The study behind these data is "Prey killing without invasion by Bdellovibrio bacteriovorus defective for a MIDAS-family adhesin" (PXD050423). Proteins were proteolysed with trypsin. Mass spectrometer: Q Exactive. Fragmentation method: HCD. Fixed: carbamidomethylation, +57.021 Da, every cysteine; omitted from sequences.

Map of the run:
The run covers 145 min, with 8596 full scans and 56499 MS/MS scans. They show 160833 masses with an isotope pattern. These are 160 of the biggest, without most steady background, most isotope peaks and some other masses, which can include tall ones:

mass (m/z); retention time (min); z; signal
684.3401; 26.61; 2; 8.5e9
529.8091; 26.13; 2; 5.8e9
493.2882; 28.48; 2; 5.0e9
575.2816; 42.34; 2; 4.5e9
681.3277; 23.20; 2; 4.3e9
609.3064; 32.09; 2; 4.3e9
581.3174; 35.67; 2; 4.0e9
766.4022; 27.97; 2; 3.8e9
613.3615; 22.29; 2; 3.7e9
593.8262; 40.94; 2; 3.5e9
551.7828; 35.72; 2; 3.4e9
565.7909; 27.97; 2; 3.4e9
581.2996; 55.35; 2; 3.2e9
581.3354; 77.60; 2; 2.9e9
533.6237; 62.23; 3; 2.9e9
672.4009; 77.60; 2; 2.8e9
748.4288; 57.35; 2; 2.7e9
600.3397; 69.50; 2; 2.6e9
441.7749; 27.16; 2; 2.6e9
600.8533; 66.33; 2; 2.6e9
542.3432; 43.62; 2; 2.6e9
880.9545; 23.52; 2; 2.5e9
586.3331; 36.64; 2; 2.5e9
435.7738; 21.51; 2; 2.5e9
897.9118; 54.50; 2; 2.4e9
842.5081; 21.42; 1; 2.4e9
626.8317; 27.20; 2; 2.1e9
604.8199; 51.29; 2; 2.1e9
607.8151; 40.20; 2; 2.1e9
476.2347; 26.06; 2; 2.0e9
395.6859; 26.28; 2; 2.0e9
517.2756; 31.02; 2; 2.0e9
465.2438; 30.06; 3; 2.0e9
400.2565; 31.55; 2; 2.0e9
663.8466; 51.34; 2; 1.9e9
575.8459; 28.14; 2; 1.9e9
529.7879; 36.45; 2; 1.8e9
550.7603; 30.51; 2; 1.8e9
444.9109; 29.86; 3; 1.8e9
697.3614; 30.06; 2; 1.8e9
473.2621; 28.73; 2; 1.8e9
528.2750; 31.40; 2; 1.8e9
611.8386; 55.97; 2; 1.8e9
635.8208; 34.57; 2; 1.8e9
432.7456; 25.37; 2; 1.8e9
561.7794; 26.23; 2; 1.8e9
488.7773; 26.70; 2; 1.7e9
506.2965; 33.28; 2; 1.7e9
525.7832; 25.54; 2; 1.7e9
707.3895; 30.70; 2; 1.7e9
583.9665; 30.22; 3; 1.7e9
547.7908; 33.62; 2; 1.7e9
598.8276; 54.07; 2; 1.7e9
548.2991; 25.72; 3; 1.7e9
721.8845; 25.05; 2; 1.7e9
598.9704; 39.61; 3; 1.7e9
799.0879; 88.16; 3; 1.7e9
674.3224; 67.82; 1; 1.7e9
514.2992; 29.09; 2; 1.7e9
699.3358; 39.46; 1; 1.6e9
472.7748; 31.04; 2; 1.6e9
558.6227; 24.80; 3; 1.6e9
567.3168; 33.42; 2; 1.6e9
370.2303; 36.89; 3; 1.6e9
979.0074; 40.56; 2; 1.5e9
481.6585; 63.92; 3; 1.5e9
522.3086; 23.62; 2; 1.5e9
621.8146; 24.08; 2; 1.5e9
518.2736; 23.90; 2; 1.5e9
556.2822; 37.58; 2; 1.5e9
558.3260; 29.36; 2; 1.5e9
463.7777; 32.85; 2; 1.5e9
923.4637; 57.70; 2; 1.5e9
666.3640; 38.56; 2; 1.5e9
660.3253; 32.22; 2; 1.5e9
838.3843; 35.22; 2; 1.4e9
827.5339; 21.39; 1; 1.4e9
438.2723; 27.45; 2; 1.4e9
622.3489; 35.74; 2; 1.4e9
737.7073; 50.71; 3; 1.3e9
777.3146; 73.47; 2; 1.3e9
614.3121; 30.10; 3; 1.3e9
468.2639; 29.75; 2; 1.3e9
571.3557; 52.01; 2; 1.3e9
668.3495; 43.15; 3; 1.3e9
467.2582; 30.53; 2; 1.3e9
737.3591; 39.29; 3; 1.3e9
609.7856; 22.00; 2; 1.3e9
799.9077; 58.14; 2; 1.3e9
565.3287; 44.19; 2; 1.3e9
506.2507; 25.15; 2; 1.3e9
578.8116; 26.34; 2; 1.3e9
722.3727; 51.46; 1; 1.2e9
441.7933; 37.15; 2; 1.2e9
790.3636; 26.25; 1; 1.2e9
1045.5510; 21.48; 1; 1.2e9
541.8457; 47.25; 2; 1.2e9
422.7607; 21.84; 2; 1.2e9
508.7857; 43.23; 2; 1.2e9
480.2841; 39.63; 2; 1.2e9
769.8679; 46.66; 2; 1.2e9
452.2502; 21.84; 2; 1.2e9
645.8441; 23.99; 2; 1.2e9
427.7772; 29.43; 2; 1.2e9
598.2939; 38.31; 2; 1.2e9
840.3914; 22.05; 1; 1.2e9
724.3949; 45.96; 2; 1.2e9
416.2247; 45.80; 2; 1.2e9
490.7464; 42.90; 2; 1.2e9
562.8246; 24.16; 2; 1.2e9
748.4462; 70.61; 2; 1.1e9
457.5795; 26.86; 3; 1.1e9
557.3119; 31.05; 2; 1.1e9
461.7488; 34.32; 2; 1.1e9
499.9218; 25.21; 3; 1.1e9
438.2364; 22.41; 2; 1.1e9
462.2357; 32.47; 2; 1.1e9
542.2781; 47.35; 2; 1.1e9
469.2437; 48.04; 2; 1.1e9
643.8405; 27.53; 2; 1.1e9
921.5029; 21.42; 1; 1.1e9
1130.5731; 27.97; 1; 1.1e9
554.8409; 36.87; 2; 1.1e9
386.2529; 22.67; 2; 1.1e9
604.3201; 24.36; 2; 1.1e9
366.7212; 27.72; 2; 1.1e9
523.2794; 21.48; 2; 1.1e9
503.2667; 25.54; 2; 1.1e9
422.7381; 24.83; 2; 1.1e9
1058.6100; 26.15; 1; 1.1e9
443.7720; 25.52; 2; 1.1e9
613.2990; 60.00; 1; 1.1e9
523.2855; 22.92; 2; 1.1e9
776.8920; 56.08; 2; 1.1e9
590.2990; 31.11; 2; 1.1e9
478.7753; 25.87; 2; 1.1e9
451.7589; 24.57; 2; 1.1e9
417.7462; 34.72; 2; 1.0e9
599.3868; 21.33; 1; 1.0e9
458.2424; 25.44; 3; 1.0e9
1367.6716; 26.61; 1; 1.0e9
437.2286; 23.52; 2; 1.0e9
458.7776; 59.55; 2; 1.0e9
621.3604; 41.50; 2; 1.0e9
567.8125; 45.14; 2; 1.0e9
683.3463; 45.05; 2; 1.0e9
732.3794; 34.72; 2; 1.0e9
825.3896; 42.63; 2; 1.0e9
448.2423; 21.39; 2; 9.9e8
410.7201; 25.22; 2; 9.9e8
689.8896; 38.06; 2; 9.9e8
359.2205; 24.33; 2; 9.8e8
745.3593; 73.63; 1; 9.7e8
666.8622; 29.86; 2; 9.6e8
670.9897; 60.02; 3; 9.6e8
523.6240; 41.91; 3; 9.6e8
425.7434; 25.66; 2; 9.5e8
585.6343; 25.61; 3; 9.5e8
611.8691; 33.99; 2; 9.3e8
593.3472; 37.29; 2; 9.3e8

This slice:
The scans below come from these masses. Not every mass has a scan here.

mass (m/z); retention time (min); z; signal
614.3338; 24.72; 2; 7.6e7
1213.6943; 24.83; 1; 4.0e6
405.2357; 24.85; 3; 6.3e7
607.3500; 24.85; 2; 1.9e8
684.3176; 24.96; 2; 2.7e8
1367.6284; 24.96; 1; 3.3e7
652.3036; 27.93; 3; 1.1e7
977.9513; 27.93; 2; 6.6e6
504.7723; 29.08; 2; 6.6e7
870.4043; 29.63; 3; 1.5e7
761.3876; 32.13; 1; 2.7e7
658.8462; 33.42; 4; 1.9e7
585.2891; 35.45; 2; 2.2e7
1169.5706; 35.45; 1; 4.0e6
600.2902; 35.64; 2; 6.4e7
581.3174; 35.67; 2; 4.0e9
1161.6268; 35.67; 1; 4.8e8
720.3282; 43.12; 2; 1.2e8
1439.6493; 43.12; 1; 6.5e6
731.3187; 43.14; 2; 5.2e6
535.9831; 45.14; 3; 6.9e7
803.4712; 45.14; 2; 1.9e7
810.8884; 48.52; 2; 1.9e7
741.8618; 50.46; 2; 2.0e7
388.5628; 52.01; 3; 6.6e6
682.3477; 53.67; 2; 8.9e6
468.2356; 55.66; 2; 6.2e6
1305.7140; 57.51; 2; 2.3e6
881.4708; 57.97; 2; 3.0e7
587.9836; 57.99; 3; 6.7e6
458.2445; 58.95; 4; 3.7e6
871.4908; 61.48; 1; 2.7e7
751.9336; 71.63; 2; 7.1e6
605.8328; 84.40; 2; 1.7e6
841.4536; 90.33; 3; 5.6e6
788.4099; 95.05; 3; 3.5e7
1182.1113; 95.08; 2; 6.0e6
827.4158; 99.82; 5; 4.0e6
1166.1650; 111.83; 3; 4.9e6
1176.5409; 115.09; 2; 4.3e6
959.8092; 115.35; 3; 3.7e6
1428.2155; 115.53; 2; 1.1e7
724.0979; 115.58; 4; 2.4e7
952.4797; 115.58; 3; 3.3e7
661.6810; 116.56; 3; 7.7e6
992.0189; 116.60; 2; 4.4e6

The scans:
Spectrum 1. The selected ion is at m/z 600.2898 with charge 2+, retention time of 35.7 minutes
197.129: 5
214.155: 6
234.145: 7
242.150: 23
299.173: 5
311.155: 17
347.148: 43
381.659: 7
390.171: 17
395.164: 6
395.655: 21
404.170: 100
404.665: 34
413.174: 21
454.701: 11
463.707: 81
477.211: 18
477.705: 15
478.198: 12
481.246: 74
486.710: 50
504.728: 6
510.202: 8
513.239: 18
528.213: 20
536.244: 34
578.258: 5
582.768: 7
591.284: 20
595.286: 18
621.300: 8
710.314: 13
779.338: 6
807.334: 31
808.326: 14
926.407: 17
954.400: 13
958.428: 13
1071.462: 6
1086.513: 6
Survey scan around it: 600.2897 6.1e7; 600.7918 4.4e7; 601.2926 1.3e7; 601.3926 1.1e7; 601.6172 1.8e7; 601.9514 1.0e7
Interpreted peaks:
- 958.43: y8
- 242.15: b3
- 807.33: b8
- 954.40: b9
- 214.16: a3
- 779.34: a8
- 926.41: a9
- 591.28: precursor-H2O++
Call: AGIALNDNFVK + a calcium ion in place of two protons (+37.947 Da) (site open) [0.25]

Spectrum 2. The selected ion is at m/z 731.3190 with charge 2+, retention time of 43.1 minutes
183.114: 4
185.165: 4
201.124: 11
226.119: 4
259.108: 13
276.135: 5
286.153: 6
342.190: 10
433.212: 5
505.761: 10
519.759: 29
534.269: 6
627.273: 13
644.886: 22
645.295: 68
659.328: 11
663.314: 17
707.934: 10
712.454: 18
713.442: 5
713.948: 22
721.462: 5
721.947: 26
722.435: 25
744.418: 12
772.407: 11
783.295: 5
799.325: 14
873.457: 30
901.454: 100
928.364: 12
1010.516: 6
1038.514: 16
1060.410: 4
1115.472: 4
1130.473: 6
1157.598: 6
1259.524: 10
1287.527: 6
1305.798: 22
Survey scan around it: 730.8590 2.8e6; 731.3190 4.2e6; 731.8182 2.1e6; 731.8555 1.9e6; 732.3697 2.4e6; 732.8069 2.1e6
Interpreted peaks: none made
Call: unidentified

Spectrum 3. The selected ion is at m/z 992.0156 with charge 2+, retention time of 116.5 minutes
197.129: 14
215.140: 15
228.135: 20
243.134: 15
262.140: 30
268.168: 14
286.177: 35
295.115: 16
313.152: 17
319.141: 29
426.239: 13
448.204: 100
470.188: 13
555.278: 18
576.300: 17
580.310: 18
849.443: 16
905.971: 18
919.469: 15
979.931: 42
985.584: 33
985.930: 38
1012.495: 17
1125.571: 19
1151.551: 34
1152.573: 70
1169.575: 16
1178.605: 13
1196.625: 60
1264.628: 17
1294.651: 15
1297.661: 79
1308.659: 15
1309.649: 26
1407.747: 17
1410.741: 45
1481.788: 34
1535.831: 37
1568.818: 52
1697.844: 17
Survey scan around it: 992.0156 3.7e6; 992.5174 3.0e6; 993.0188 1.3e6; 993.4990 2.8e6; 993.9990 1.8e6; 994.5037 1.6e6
Interpreted peaks:
- 262.14: y2
- 448.20: y4
- 576.30: y5
- 1012.50: y9
- 1125.57: y10
- 1196.63: y11
- 1297.66: y12
- 1410.74: y13
- 1481.79: y14
- 1568.82: y15
- 905.97: y17++
- 286.18: b3
- 1294.65: b13
- 1407.75: b14
- 1535.83: b15
- 1178.61: y11-H2O
- 268.17: b3-H2O
- 555.28: b6-H2O
- 197.13: internal LT-H2O
- 215.14: internal LT
- 243.13: internal IE
Call: TAIESALTALETALKGEDK and a sodium ion in place of a proton (+21.982 Da), position not fixed by the fragments [0.90]

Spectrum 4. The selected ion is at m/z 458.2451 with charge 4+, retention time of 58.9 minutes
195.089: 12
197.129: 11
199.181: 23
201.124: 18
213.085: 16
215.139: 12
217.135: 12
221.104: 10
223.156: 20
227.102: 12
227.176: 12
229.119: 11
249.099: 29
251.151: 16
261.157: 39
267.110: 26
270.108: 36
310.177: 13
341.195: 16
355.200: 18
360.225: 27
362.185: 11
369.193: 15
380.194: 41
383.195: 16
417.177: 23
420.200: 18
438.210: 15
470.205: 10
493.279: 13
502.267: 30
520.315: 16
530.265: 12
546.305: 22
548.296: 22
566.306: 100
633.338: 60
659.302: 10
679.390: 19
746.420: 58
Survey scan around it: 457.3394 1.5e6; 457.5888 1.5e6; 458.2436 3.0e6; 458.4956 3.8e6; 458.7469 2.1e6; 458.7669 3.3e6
Interpreted peaks:
- 341.20: y3
- 566.31: y5
- 679.39: y6
- 417.18: b4
- 530.27: b5
- 659.30: b6
- 217.14: a2
- 502.27: a5
- 270.11: internal PDG
- 362.19: internal IEH-H2O
- 380.19: internal IEH
- 383.20: internal PDGL
- 420.20: internal PQGH
- 493.28: internal LIEH
Call: FPDGLELIEHIPQGHK [0.90]
Probable second peptide in the scan: GILSWVGGK/2 at m/z 458.77, with y3 261.16, y4 360.23, y5 546.31, y6 633.34, y7 746.42

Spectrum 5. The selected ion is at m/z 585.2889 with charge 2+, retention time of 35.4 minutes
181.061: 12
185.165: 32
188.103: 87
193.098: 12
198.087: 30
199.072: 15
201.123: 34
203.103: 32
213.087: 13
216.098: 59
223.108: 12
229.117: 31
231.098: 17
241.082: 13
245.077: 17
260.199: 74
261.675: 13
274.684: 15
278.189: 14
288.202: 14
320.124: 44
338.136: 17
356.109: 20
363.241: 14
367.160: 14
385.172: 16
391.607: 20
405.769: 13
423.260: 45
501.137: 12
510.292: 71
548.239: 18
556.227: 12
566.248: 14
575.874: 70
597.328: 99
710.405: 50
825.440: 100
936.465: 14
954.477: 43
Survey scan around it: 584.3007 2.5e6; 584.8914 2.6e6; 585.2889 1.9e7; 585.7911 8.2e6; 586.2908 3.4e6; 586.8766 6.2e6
Interpreted peaks:
- 260.20: y2
- 423.26: y3
- 510.29: y4
- 597.33: y5
- 710.41: y6
- 825.44: y7
- 954.48: y8
- 216.10: b2
- 936.47: y8-H2O
- 198.09: b2-H2O
- 199.07: b2-NH3
- 556.23: b5-NH3
- 188.10: a2
- 201.12: internal LS
- 203.10: internal TE-CO
- 213.09: internal TE-H2O
- 229.12: internal DL
- 231.10: internal TE
- 245.08: internal ED
- 320.12: internal SSY-H2O
- 338.14: internal SSY
Call: NTEDLSSYLK [0.99]

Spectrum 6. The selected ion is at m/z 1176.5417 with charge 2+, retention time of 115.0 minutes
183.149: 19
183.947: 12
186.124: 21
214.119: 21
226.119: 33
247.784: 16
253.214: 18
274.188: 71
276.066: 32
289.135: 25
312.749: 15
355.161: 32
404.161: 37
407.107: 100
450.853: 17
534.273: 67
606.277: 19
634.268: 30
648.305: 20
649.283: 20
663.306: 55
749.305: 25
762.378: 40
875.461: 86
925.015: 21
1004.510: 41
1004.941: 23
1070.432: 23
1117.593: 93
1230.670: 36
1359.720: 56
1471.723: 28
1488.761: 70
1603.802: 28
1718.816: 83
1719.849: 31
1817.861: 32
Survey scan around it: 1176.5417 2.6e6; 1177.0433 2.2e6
Interpreted peaks:
- 274.19: y2
- 534.27: y4
- 663.31: y5
- 762.38: y6
- 875.46: y7
- 1004.51: y8
- 1117.59: y9
- 1230.67: y10
- 1359.72: y11
- 1488.76: y12
- 1603.80: y13
- 1718.82: y14
- 1817.86: y15
- 289.14: b2
- 404.16: b3
- 634.27: b5
- 749.31: b6
- 1471.72: y12-NH3
- 606.28: a5
- 276.07: internal CD
- 407.11: internal CDM
Call: KCDMVDDEELLELVEMEVR [0.99]

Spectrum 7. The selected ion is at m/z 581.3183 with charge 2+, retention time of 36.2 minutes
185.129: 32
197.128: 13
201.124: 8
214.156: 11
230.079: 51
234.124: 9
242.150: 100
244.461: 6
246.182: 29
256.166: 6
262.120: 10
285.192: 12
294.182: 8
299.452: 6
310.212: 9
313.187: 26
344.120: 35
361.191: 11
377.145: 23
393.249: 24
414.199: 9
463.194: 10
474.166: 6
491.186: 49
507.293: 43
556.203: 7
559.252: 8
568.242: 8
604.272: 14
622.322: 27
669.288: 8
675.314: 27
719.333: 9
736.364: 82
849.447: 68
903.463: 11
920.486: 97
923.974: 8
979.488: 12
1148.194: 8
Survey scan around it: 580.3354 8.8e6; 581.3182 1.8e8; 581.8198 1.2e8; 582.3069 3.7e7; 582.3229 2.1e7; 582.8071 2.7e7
Interpreted peaks:
- 246.18: y2
- 393.25: y3
- 507.29: y4
- 622.32: y5
- 736.36: y6
- 849.45: y7
- 920.49: y8
- 242.15: b3
- 313.19: b4
- 719.33: y6-NH3
- 903.46: y8-NH3
- 214.16: a3
- 285.19: a4
- 185.13: internal IA
- 230.08: internal ND
- 234.12: internal NF-CO
- 262.12: internal NF
- 344.12: internal NDN
- 377.15: internal DNF
- 414.20: internal ALND
- 491.19: internal NDNF
Call: AGIALNDNFVK [0.99]

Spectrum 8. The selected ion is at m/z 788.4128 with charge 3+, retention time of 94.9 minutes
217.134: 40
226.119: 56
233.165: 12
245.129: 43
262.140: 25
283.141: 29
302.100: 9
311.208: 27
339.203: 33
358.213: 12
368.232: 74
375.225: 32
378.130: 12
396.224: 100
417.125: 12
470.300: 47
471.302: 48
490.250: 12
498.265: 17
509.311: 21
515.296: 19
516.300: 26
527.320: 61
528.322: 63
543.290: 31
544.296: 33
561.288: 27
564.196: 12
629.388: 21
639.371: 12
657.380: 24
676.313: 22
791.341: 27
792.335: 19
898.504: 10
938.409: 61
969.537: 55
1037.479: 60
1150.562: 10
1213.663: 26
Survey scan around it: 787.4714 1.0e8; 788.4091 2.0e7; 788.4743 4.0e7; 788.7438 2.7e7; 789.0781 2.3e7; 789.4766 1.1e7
Interpreted peaks:
- 262.14: y2
- 375.23: y3
- 490.25: y4
- 561.29: y5
- 676.31: y6
- 791.34: y7
- 938.41: y8
- 1037.48: y9
- 1150.56: y10
- 898.50: b9
- 969.54: b10
- 1213.66: b12
- 283.14: internal NAP
- 302.10: internal DDA
- 358.21: internal PFI
- 378.13: internal FDD
- 417.13: internal DDAD
Call: KVSLELGGNAPFIVFDDADLDK [0.99]

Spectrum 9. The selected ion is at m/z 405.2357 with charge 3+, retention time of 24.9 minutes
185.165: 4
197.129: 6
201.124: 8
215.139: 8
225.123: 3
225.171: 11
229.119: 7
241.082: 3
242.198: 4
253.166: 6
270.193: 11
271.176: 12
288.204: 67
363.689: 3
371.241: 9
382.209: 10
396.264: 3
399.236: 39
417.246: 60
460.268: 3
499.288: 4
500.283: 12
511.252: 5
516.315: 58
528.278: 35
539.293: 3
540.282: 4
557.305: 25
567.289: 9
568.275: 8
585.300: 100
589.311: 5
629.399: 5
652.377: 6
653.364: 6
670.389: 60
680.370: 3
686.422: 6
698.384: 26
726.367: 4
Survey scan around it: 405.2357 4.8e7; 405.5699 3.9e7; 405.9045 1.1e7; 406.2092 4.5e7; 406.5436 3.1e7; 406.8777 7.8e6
Interpreted peaks:
- 288.20: y2
- 417.25: y3
- 516.32: y4
- 629.40: y5
- 686.42: y6
- 270.19: b2
- 399.24: b3
- 528.28: b4
- 585.30: b5
- 698.38: b6
- 271.18: y2-NH3
- 499.29: y4-NH3
- 253.17: b2-NH3
- 382.21: b3-NH3
- 511.25: b4-NH3
- 567.29: b5-H2O
- 568.28: b5-NH3
- 680.37: b6-H2O
- 242.20: a2
- 371.24: a3
- 500.28: a4
- 557.31: a5
- 670.39: a6
- 201.12: internal VE-CO
- 229.12: internal VE
Call: RLEEGLVELR [0.99]

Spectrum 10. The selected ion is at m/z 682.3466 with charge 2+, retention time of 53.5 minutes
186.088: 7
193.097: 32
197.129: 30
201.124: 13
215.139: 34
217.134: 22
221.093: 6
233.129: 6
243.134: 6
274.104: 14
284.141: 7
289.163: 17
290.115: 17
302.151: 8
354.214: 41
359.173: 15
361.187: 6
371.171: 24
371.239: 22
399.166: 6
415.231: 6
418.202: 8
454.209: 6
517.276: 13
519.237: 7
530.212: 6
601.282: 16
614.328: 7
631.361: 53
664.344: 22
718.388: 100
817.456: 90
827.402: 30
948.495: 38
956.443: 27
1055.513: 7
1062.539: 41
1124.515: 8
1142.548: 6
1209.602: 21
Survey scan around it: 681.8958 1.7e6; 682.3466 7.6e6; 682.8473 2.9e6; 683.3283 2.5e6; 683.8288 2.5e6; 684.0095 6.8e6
Interpreted peaks:
- 371.24: y3
- 631.36: y5
- 718.39: y6
- 817.46: y7
- 948.50: y8
- 1062.54: y9
- 1209.60: y10
- 302.15: b3
- 354.21: y3-NH3
- 517.28: y4-NH3
- 614.33: y5-NH3
- 284.14: b3-H2O
- 399.17: b4-NH3
- 530.21: b5-NH3
- 197.13: internal PV
- 359.17: internal PFN
Call: GPFNMVSPYPVR [0.99]
Probable second peptide in the scan: GYSVEYFVEGGR/2 at m/z 681.82, with b2 221.09, y3 289.16, y4 418.20, y6 664.34, y7 827.40, y8 956.44, y9 1055.51, y10 1142.55

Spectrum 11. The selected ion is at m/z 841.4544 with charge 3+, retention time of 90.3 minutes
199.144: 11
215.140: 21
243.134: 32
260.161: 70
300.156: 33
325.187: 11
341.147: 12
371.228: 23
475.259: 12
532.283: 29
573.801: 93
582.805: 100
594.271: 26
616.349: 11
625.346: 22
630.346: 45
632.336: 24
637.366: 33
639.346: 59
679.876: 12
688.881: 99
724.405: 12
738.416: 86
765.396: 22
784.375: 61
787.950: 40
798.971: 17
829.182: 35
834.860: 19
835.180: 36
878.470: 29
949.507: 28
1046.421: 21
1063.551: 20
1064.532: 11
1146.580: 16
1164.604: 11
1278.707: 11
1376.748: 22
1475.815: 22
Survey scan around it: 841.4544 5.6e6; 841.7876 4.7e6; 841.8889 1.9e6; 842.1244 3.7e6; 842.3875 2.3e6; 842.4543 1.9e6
Interpreted peaks:
- 260.16: y2
- 371.23: b3
- 765.40: b7
- 878.47: b8
- 949.51: b9
- 475.26: b9++
- 1063.55: b10
- 532.28: b10++
- 1164.60: b11
- 582.81: b11++
- 639.35: b12++
- 1376.75: b13
- 688.88: b13++
- 1475.82: b14
- 738.42: b14++
- 787.95: b15++
- 243.13: y2-NH3
- 573.80: b11-H2O++
- 630.35: b12-H2O++
- 679.88: b13-H2O++
- 199.14: internal VV
- 215.14: internal TI
Call: KLEEHGALANTIVVVATASESAALQ [0.90]

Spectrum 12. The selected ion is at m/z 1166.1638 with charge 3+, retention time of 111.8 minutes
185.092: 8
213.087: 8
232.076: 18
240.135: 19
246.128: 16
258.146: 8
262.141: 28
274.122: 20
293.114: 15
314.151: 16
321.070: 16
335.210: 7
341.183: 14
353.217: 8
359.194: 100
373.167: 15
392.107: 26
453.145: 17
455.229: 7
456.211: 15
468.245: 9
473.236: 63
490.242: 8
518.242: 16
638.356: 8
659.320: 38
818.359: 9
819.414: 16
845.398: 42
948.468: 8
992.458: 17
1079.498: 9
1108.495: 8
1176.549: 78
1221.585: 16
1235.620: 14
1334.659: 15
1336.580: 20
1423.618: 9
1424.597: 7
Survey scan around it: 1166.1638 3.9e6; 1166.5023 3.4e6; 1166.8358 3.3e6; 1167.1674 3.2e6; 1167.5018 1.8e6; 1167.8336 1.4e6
Interpreted peaks:
- 262.14: y2
- 359.19: y3
- 473.24: y4
- 659.32: y5
- 845.40: y6
- 992.46: y7
- 1079.50: y8
- 1176.55: y9
- 1336.58: y10
- 1423.62: y11
- 258.15: b2
- 948.47: b8
- 1108.50: b9
- 1221.59: b10
- 1334.66: b11
- 341.18: y3-H2O
- 455.23: y4-H2O
- 456.21: y4-NH3
- 240.14: b2-H2O
- 353.22: b3-H2O
- 468.25: b4-H2O
- 638.36: b6-H2O
- 185.09: internal PS
- 213.09: internal PD
- 232.08: internal CA
- 246.13: internal CI-CO
- 274.12: internal CI
- 293.11: internal YE
- 321.07: internal CC
- 373.17: internal WW
- 392.11: internal CAC
- 453.15: internal YEC
- 518.24: internal PSFW
- 818.36: internal PSFWWN
Call: EKLDGLYECILCACCSTSCPSFWWNPDK [0.99]

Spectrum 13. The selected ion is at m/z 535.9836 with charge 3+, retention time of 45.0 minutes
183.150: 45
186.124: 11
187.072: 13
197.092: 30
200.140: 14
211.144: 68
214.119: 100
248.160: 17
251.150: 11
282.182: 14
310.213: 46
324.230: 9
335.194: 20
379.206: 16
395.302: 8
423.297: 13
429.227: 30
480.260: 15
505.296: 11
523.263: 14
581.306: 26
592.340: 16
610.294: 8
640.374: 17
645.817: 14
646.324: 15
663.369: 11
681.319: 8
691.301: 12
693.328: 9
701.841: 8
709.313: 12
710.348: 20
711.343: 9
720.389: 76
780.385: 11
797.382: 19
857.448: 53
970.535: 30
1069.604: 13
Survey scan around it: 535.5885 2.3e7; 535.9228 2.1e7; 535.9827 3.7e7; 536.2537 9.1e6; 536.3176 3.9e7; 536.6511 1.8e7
Interpreted peaks:
- 248.16: y2
- 335.19: y3
- 505.30: y5
- 663.37: y7
- 720.39: y8
- 857.45: y9
- 429.23: y9++
- 970.54: y10
- 1069.60: y11
- 640.37: y13++
- 214.12: b2
- 197.09: b2-NH3
- 186.12: a2
- 183.15: internal LP-CO
- 211.14: internal LP
- 251.15: internal LH
- 310.21: internal PLV
- 324.23: internal LPL
- 423.30: internal LPLV
Call: VNLPLVLHGASGLSTK [0.99]

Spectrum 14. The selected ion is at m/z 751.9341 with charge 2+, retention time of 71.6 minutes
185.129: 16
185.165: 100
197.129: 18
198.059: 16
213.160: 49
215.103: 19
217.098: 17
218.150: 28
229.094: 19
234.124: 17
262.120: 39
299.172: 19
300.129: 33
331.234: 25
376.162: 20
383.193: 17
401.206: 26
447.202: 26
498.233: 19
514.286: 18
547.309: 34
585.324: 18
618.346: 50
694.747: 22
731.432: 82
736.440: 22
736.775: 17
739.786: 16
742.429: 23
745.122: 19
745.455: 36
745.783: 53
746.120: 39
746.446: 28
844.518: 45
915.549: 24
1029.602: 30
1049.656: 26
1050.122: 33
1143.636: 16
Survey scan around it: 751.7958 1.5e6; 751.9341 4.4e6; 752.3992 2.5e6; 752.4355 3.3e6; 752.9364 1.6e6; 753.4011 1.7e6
Interpreted peaks:
- 218.15: y2
- 331.23: y3
- 547.31: y5
- 618.35: y6
- 731.43: y7
- 844.52: y8
- 915.55: y9
- 1029.60: y10
- 1143.64: y11
- 213.16: b2
- 185.17: a2
- 185.13: internal AI
- 229.09: internal NN
- 234.12: internal FN-CO
- 262.12: internal FN
- 299.17: internal NAI
- 300.13: internal NNA
- 376.16: internal FNN
- 401.21: internal LASE
- 447.20: internal FNNA
Call: LVFNNAILASEIAK [0.99]

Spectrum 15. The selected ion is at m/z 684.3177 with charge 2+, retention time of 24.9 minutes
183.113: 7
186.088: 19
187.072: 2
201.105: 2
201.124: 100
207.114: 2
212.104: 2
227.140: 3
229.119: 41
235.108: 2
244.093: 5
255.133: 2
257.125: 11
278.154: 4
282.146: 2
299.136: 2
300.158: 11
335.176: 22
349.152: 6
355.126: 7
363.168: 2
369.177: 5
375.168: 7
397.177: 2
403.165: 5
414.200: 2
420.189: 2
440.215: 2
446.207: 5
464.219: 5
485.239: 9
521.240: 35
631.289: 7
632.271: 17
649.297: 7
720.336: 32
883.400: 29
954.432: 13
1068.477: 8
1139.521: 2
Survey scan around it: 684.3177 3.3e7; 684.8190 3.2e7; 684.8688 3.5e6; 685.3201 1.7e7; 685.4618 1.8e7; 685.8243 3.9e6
Interpreted peaks:
- 278.15: y2
- 335.18: y3
- 464.22: y4
- 521.24: y5
- 649.30: y6
- 720.34: y7
- 883.40: y8
- 954.43: y9
- 1068.48: y10
- 1139.52: y11
- 229.12: b2
- 300.16: b3
- 414.20: b4
- 485.24: b5
- 446.21: y4-H2O
- 631.29: y6-H2O
- 632.27: y6-NH3
- 282.15: b3-H2O
- 397.18: b4-NH3
- 201.12: a2
- 186.09: internal AN
- 187.07: internal GE
- 207.11: internal AY-CO
- 235.11: internal AY
- 244.09: internal GEG
- 257.13: internal ANA
- 349.15: internal NAY
- 363.17: internal YAQ
- 420.19: internal ANAY
Call: DLANAYAQGEGMK [0.99]

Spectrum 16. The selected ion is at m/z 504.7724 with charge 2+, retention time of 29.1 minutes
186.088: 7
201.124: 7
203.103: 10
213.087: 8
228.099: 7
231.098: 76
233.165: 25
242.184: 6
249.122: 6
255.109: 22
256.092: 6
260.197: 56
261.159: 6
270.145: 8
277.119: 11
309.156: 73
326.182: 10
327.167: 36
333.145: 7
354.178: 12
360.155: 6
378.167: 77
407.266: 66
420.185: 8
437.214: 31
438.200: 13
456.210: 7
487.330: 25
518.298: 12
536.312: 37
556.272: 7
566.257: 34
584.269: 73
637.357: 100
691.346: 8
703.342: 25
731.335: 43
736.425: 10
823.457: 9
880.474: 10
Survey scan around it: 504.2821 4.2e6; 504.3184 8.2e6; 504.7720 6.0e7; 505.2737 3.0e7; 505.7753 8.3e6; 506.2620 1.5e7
Interpreted peaks:
- 260.20: y2
- 407.27: y3
- 536.31: y4
- 637.36: y5
- 736.43: y6
- 823.46: y7
- 880.47: y8
- 186.09: b2
- 518.30: y4-H2O
- 255.11: b3-H2O
- 256.09: b3-NH3
- 354.18: b4-H2O
- 456.21: b5-NH3
- 584.27: b6-H2O
- 731.34: b7-H2O
- 201.12: internal VT
- 203.10: internal TE-CO
- 213.09: internal TE-H2O
- 231.10: internal TE
- 233.17: internal FL-CO
- 249.12: internal EF-CO
- 261.16: internal FL
- 277.12: internal EF
- 360.16: internal TEF-H2O
- 378.17: internal TEF
Call: QGSVTEFLK [0.99]

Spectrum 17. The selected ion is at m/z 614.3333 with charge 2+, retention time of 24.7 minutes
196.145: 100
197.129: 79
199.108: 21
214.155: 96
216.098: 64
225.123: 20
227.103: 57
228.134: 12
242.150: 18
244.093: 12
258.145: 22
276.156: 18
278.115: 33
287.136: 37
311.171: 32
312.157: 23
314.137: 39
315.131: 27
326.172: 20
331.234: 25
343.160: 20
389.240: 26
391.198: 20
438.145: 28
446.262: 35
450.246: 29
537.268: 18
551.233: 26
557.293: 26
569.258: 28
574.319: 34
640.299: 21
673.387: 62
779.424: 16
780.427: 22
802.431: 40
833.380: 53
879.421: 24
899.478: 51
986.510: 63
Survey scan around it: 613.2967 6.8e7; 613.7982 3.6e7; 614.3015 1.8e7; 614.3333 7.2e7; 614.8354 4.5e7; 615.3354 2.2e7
Interpreted peaks:
- 331.23: y3
- 446.26: y4
- 574.32: y5
- 673.39: y6
- 802.43: y7
- 899.48: y8
- 450.25: y8++
- 986.51: y9
- 242.15: b2
- 557.29: y5-NH3
- 225.12: b2-NH3
- 311.17: b3-H2O
- 312.16: b3-NH3
- 537.27: b5-H2O
- 879.42: b8-H2O
- 214.16: a2
- 199.11: internal PE-CO
- 216.10: internal QD-CO
- 227.10: internal PE
- 228.13: internal VQ
- 244.09: internal QD
- 314.14: internal SPE
- 315.13: internal QDA
- 326.17: internal PEV
- 343.16: internal VQD
- 569.26: internal PEVQD
Call: QISPEVQDALK [0.99]

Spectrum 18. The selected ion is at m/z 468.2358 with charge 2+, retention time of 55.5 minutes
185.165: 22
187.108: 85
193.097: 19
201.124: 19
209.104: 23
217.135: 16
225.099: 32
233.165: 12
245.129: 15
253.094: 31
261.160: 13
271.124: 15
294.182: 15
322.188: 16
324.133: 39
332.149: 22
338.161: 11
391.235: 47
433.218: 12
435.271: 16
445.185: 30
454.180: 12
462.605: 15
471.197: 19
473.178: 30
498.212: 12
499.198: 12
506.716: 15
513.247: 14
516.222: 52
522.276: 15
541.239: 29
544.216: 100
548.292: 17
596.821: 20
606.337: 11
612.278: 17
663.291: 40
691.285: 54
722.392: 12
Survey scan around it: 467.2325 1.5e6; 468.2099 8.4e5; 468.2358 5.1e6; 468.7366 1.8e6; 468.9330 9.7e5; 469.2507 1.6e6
Interpreted peaks:
- 473.18: b4
- 544.22: b5
- 691.29: b6
- 193.10: a2
- 445.19: a4
- 516.22: a5
- 663.29: a6
- 324.13: internal DHA
- 471.20: internal DHAF
Call: GYDHAFLL [0.40]

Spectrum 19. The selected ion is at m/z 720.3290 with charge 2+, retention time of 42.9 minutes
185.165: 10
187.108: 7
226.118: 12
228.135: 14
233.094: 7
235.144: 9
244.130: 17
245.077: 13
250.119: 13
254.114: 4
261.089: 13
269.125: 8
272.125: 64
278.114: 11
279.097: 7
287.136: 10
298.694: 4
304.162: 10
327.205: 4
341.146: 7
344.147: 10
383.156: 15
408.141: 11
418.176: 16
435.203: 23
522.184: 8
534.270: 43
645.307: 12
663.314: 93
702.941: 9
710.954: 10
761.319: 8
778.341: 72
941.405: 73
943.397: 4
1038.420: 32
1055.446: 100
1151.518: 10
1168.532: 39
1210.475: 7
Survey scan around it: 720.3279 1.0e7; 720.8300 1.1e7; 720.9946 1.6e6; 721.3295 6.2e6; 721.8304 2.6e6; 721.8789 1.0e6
Interpreted peaks:
- 304.16: y2
- 435.20: y3
- 534.27: y4
- 663.31: y5
- 778.34: y6
- 941.41: y7
- 1055.45: y8
- 1168.53: y9
- 272.13: b3
- 287.14: y2-NH3
- 418.18: y3-NH3
- 645.31: y5-H2O
- 761.32: y6-NH3
- 1038.42: y8-NH3
- 254.11: b3-H2O
- 244.13: a3
- 228.14: internal LN
- 233.09: internal ME-CO
- 245.08: internal DE
- 250.12: internal NY-CO
- 261.09: internal ME
- 278.11: internal NY
- 279.10: internal YD
- 327.21: internal VLN
- 344.15: internal DEV
- 408.14: internal YDE
- 522.18: internal NYDE
Call: GDVLNYDEVMER [0.99]

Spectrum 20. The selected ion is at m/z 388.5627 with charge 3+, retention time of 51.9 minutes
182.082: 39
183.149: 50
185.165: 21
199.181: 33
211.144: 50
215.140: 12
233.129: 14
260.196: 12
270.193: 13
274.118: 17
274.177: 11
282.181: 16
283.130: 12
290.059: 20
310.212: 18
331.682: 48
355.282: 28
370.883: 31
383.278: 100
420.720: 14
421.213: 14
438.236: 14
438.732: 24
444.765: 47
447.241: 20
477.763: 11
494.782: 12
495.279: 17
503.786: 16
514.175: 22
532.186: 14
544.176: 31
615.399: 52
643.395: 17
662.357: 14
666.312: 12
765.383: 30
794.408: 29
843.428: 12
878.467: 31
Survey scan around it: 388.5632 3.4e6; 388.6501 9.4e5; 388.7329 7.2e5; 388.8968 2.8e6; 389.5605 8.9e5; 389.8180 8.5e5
Interpreted peaks: none made
Call: unassigned

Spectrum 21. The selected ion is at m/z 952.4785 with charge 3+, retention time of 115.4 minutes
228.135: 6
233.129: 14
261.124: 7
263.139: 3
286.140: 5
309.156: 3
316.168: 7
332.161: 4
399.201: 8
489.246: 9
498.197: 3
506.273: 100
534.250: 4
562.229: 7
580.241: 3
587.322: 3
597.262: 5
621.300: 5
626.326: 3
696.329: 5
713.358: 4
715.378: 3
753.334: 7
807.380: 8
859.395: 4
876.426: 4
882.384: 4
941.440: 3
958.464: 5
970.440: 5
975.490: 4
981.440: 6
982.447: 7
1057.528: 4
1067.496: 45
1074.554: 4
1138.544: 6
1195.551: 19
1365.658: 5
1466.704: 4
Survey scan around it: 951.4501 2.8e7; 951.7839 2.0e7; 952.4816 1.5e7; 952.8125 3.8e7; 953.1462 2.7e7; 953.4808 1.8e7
Interpreted peaks:
- 506.27: y4
- 621.30: y5
- 807.38: y6
- 970.44: y7
- 1067.50: y8
- 534.25: y8++
- 1195.55: y10
- 1365.66: y12
- 1466.70: y13
- 228.14: b2
- 713.36: b7
- 876.43: b8
- 975.49: b9
- 1074.55: b10
- 489.25: y4-NH3
- 597.26: b6-NH3
- 696.33: b7-NH3
- 859.40: b8-NH3
- 958.46: b9-NH3
- 1057.53: b10-NH3
- 233.13: internal PY-CO
- 261.12: internal PY
- 263.14: internal VY
- 316.17: internal PAF
- 332.16: internal APY
- 562.23: internal PYWD
- 587.32: internal PAFTGL
Call: VQNTNGVYVVPAFTGLGAPYWDPYAR [0.99]
Probable second peptide in the scan: EGVITVEDGTGLQDELDVVEGMQFDR/3 at m/z 951.11, with b3 286.14, y6 753.33, y7 882.38, y8 981.44

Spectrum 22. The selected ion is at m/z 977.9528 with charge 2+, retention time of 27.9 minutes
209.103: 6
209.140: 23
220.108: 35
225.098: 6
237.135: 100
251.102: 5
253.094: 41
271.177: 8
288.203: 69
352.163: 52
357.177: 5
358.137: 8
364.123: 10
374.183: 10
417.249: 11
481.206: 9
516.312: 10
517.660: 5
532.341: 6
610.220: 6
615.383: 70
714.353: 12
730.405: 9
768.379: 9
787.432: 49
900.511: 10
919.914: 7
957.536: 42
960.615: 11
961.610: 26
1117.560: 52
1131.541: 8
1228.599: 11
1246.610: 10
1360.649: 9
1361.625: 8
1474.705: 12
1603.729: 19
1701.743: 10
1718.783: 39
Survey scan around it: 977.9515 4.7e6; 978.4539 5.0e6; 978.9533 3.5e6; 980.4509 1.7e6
Interpreted peaks:
- 288.20: y2
- 417.25: y3
- 516.31: y4
- 615.38: y5
- 730.41: y6
- 787.43: y7
- 900.51: y8
- 957.54: y9
- 1117.56: y10
- 1246.61: y11
- 1360.65: y12
- 1474.71: y13
- 1603.73: y14
- 1718.78: y15
- 237.14: b2
- 352.16: b3
- 481.21: b4
- 271.18: y2-NH3
- 1228.60: y11-H2O
- 1701.74: y15-NH3
- 919.91: y16-NH3++
- 209.14: a2
- 225.10: internal HD-CO
- 253.09: internal HD
- 358.14: internal ENN
Call: VHDENNECGIGDVVEIR [0.99]

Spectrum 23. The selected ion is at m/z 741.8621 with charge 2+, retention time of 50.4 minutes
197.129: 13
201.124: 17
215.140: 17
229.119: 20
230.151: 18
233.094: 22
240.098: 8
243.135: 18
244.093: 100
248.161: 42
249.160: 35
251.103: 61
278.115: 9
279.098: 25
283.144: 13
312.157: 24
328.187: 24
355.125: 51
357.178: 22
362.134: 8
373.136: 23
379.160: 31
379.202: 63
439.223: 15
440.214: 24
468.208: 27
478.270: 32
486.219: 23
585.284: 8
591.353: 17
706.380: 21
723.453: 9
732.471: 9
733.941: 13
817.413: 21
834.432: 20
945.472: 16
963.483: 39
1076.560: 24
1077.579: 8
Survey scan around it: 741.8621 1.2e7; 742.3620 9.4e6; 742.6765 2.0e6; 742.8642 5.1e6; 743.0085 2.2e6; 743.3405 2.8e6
Interpreted peaks:
- 248.16: y2
- 379.20: y3
- 478.27: y4
- 591.35: y5
- 706.38: y6
- 834.43: y7
- 963.48: y8
- 1076.56: y9
- 244.09: b3
- 230.15: y2-H2O
- 817.41: y7-NH3
- 945.47: y8-H2O
- 201.12: internal DL-CO
- 215.14: internal LE-CO
- 229.12: internal DL
- 233.09: internal MT
- 243.14: internal LE
- 251.10: internal DY-CO
- 279.10: internal DY
- 328.19: internal DLV
- 355.13: internal EQD-H2O
- 357.18: internal QDL
- 373.14: internal EQD
- 486.22: internal LEQD
Call: GADYLEQDLVMTK [0.99]

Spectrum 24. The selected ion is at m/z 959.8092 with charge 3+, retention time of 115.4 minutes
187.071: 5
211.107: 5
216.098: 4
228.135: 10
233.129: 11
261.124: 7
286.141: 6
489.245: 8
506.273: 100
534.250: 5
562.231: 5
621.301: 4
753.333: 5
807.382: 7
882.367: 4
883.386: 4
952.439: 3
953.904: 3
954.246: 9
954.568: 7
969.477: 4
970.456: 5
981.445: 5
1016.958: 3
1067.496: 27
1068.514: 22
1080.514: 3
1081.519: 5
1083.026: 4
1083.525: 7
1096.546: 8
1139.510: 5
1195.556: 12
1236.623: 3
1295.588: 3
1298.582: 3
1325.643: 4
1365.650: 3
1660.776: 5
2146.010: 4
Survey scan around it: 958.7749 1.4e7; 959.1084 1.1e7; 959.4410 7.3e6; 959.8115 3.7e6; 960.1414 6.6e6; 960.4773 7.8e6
Interpreted peaks: none made
Call: unknown

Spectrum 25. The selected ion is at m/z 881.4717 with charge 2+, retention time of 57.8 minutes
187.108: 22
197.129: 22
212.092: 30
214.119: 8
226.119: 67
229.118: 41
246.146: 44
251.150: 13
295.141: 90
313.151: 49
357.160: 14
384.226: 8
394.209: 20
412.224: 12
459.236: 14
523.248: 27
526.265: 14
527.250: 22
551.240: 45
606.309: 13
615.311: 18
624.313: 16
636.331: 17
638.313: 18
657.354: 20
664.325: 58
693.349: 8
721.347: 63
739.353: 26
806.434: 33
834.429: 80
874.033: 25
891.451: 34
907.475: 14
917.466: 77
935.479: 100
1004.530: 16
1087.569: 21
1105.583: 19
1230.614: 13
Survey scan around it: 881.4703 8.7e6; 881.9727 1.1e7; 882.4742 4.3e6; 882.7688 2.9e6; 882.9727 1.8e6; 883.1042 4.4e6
Interpreted peaks:
- 246.15: y2
- 657.35: y6
- 721.35: b7
- 834.43: b8
- 891.45: b9
- 1004.53: b10
- 1105.58: b11
- 229.12: y2-NH3
- 1087.57: b11-H2O
- 693.35: a7
- 806.43: a8
- 295.14: internal PQS-H2O
- 313.15: internal PQS
- 357.16: internal PVC
- 526.27: internal PQSVN
- 551.24: internal PVCGH
- 664.33: internal PVCGHL
Call: AVPVCGHLGLTPQSVNI [0.90]

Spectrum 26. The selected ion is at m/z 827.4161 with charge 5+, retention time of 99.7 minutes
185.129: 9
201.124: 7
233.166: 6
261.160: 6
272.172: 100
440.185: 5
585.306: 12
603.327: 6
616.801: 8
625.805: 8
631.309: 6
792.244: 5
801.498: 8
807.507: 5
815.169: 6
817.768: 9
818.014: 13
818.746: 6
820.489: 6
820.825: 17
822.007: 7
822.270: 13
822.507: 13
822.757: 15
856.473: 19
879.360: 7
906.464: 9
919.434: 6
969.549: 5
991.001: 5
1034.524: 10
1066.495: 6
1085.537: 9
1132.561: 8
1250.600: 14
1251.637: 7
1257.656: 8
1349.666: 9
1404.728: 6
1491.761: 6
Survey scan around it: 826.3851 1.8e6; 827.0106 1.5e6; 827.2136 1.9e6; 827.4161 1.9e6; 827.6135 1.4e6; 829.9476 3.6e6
Interpreted peaks:
- 272.17: y2
- 631.31: y5
- 856.47: y7
- 969.55: y8
- 818.75: y21+++
- 185.13: b2
- 906.46: b9
- 1034.52: b10
- 1250.60: b12
- 625.81: b12++
- 1349.67: b13
- 616.80: b12-H2O++
- 201.12: internal LS
- 585.31: internal PKPFD
Call: AIAELAHAEQSEVVASAYGDQDLSFGPEYIIPKPFDPR isolated at M+2 [0.90]

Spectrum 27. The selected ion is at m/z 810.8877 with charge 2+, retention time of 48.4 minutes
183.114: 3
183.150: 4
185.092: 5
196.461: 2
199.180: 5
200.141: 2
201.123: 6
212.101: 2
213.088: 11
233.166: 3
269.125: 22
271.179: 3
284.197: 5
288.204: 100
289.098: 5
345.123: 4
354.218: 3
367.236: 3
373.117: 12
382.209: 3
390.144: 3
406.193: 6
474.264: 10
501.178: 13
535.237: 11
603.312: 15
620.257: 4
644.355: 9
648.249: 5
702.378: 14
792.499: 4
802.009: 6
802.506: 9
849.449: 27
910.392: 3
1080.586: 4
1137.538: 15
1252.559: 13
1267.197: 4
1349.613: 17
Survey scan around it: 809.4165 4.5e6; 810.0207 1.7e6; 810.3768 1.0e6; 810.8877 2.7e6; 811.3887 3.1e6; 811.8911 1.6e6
Interpreted peaks:
- 288.20: y2
- 474.26: y4
- 603.31: y5
- 702.38: y6
- 849.45: y7
- 1137.54: y9
- 1252.56: y10
- 1349.61: y11
- 271.18: y2-NH3
- 185.09: internal PD-CO
- 213.09: internal PD
- 289.10: internal CQ
- 373.12: internal PDC
- 501.18: internal PDCQ
- 535.24: internal CQFV
- 648.25: internal PDCQF
Call: SALPDCQFVEADIR [0.95]

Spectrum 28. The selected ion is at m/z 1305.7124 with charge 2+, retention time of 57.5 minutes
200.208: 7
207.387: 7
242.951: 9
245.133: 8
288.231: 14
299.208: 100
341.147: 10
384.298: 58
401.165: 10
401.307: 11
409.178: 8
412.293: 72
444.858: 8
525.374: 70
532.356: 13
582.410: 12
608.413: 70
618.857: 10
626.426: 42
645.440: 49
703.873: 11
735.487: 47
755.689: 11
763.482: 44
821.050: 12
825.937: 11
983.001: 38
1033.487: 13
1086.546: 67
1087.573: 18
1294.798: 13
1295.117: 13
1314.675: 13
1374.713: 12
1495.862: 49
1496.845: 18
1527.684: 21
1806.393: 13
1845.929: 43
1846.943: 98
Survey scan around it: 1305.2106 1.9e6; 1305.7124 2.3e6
Interpreted peaks: none made
Call: unidentified

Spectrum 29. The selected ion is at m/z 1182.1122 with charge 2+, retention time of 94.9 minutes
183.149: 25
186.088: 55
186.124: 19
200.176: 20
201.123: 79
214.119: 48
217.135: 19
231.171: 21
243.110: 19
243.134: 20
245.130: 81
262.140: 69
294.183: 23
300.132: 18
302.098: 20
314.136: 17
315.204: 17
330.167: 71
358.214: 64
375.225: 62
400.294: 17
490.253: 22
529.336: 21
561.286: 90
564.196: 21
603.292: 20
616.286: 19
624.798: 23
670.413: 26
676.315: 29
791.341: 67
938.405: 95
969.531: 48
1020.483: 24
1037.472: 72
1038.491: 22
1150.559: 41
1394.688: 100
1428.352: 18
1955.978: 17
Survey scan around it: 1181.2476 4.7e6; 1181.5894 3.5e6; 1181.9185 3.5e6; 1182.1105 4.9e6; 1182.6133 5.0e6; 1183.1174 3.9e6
Same neutral mass as scan 8, in a different charge state and at about the same time. Shared peaks include that scan's y3, y4, y5, y6, y7, y8, y9 and y10.
Interpreted peaks:
- 262.14: y2
- 375.23: y3
- 490.25: y4
- 561.29: y5
- 676.32: y6
- 791.34: y7
- 938.41: y8
- 1037.47: y9
- 1150.56: y10
- 1394.69: y12
- 315.20: b3
- 670.41: b6
- 969.53: b10
- 200.18: a2
- 186.09: internal NA
- 201.12: internal SL
- 217.14: internal PF-CO
- 243.11: internal GNA
- 243.13: internal LE
- 245.13: internal PF
- 300.13: internal GGNA
- 302.10: internal DDA
- 330.17: internal SLE
- 358.21: internal PFI
Call: KVSLELGGNAPFIVFDDADLDK [0.99]

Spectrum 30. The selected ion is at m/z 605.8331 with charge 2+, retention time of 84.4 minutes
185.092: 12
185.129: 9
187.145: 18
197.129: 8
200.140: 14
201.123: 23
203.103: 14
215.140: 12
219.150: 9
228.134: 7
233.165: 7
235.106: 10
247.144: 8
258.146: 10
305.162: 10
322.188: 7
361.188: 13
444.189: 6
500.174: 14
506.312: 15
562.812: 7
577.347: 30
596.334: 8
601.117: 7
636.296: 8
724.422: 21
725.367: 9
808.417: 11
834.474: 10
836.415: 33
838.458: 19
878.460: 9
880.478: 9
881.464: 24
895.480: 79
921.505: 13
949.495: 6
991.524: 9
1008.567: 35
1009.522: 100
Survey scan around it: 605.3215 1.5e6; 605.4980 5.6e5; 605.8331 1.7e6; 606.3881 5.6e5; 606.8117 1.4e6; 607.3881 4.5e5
Interpreted peaks:
- 322.19: y2
- 506.31: y4
- 577.35: y5
- 724.42: y6
- 838.46: y7
- 895.48: y8
- 1008.57: y9
- 203.10: b2
- 305.16: y2-NH3
- 878.46: y8-NH3
- 185.09: b2-H2O
Call: TTIGNFAALFR [0.99]

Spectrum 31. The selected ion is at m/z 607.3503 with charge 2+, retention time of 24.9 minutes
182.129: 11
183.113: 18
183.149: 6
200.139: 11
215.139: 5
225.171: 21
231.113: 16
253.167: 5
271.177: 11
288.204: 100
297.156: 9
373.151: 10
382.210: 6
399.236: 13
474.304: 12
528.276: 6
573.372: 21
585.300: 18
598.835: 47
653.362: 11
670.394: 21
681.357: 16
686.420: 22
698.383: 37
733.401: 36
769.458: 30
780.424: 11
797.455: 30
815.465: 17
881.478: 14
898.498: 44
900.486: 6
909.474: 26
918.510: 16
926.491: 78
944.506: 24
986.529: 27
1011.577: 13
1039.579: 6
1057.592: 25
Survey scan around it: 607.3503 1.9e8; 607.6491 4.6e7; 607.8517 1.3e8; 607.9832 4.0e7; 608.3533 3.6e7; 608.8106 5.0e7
Same neutral mass as scan 9, in a different charge state and at about the same time. The peaks in common include that scan's b3, b4, b5, b6, y2 and y6.
Interpreted peaks:
- 288.20: y2
- 686.42: y6
- 815.47: y7
- 944.51: y8
- 1057.59: y9
- 399.24: b3
- 528.28: b4
- 585.30: b5
- 698.38: b6
- 797.46: b7
- 926.49: b8
- 1039.58: b9
- 271.18: y2-NH3
- 253.17: b2-NH3
- 382.21: b3-NH3
- 681.36: b6-NH3
- 780.42: b7-NH3
- 909.47: b8-NH3
- 670.39: a6
- 769.46: a7
- 898.50: a8
- 598.84: precursor-NH3++
Call: RLEEGLVELR [0.99]

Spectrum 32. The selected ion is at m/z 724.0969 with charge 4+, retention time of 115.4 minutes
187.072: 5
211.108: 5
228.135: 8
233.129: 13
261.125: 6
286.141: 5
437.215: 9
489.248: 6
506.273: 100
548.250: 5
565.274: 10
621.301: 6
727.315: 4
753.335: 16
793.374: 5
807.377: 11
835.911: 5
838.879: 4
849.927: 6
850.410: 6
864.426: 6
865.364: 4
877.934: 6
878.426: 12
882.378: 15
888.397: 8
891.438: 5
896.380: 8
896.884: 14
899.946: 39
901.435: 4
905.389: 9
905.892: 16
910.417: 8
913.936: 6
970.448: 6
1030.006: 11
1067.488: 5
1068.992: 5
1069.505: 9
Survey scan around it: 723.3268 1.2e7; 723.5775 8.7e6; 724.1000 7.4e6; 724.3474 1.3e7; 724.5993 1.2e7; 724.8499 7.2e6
Interpreted peaks: none made
Call: no confident match

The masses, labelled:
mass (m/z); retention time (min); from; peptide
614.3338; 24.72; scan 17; QISPEVQDALK
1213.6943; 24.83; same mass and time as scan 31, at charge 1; RLEEGLVELR
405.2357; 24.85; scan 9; RLEEGLVELR
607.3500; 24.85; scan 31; RLEEGLVELR
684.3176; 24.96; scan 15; DLANAYAQGEGMK
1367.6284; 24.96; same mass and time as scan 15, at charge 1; DLANAYAQGEGMK
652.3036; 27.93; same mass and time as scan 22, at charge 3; VHDENNECGIGDVVEIR
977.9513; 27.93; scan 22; VHDENNECGIGDVVEIR
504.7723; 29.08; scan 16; QGSVTEFLK
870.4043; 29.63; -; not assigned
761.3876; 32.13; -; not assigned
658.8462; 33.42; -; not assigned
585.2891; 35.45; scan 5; NTEDLSSYLK
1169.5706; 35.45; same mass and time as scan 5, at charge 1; NTEDLSSYLK
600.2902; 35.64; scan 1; AGIALNDNFVK with a calcium ion in place of two protons (+37.947 Da); the site is not settled (only a guess)
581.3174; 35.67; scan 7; AGIALNDNFVK
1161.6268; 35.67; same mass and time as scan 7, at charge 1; AGIALNDNFVK
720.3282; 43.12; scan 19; GDVLNYDEVMER
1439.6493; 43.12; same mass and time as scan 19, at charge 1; GDVLNYDEVMER
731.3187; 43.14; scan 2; not assigned
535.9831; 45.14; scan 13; VNLPLVLHGASGLSTK
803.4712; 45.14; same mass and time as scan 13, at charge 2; VNLPLVLHGASGLSTK
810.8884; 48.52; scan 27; SALPDCQFVEADIR
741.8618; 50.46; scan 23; GADYLEQDLVMTK
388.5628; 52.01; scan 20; not assigned
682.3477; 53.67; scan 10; GPFNMVSPYPVR
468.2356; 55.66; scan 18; GYDHAFLL (only a guess)
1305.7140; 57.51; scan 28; not assigned
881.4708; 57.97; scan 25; AVPVCGHLGLTPQSVNI
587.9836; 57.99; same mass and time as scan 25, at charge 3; AVPVCGHLGLTPQSVNI
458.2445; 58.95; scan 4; FPDGLELIEHIPQGHK
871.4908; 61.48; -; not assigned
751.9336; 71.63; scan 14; LVFNNAILASEIAK
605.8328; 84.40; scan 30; TTIGNFAALFR
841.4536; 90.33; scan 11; KLEEHGALANTIVVVATASESAALQ
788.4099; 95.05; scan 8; KVSLELGGNAPFIVFDDADLDK
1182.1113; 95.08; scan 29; KVSLELGGNAPFIVFDDADLDK
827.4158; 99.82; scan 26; AIAELAHAEQSEVVASAYGDQDLSFGPEYIIPKPFDPR isolated at M+2
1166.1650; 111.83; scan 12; EKLDGLYECILCACCSTSCPSFWWNPDK
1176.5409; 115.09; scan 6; KCDMVDDEELLELVEMEVR
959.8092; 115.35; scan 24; not assigned
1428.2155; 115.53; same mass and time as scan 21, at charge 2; VQNTNGVYVVPAFTGLGAPYWDPYAR
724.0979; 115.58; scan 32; not assigned
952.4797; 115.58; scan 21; VQNTNGVYVVPAFTGLGAPYWDPYAR
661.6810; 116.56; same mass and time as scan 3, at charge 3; TAIESALTALETALKGEDK plus a sodium ion in place of a proton (+21.982 Da), site not determined
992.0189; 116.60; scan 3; TAIESALTALETALKGEDK with a sodium ion in place of a proton (+21.982 Da); the site is not settled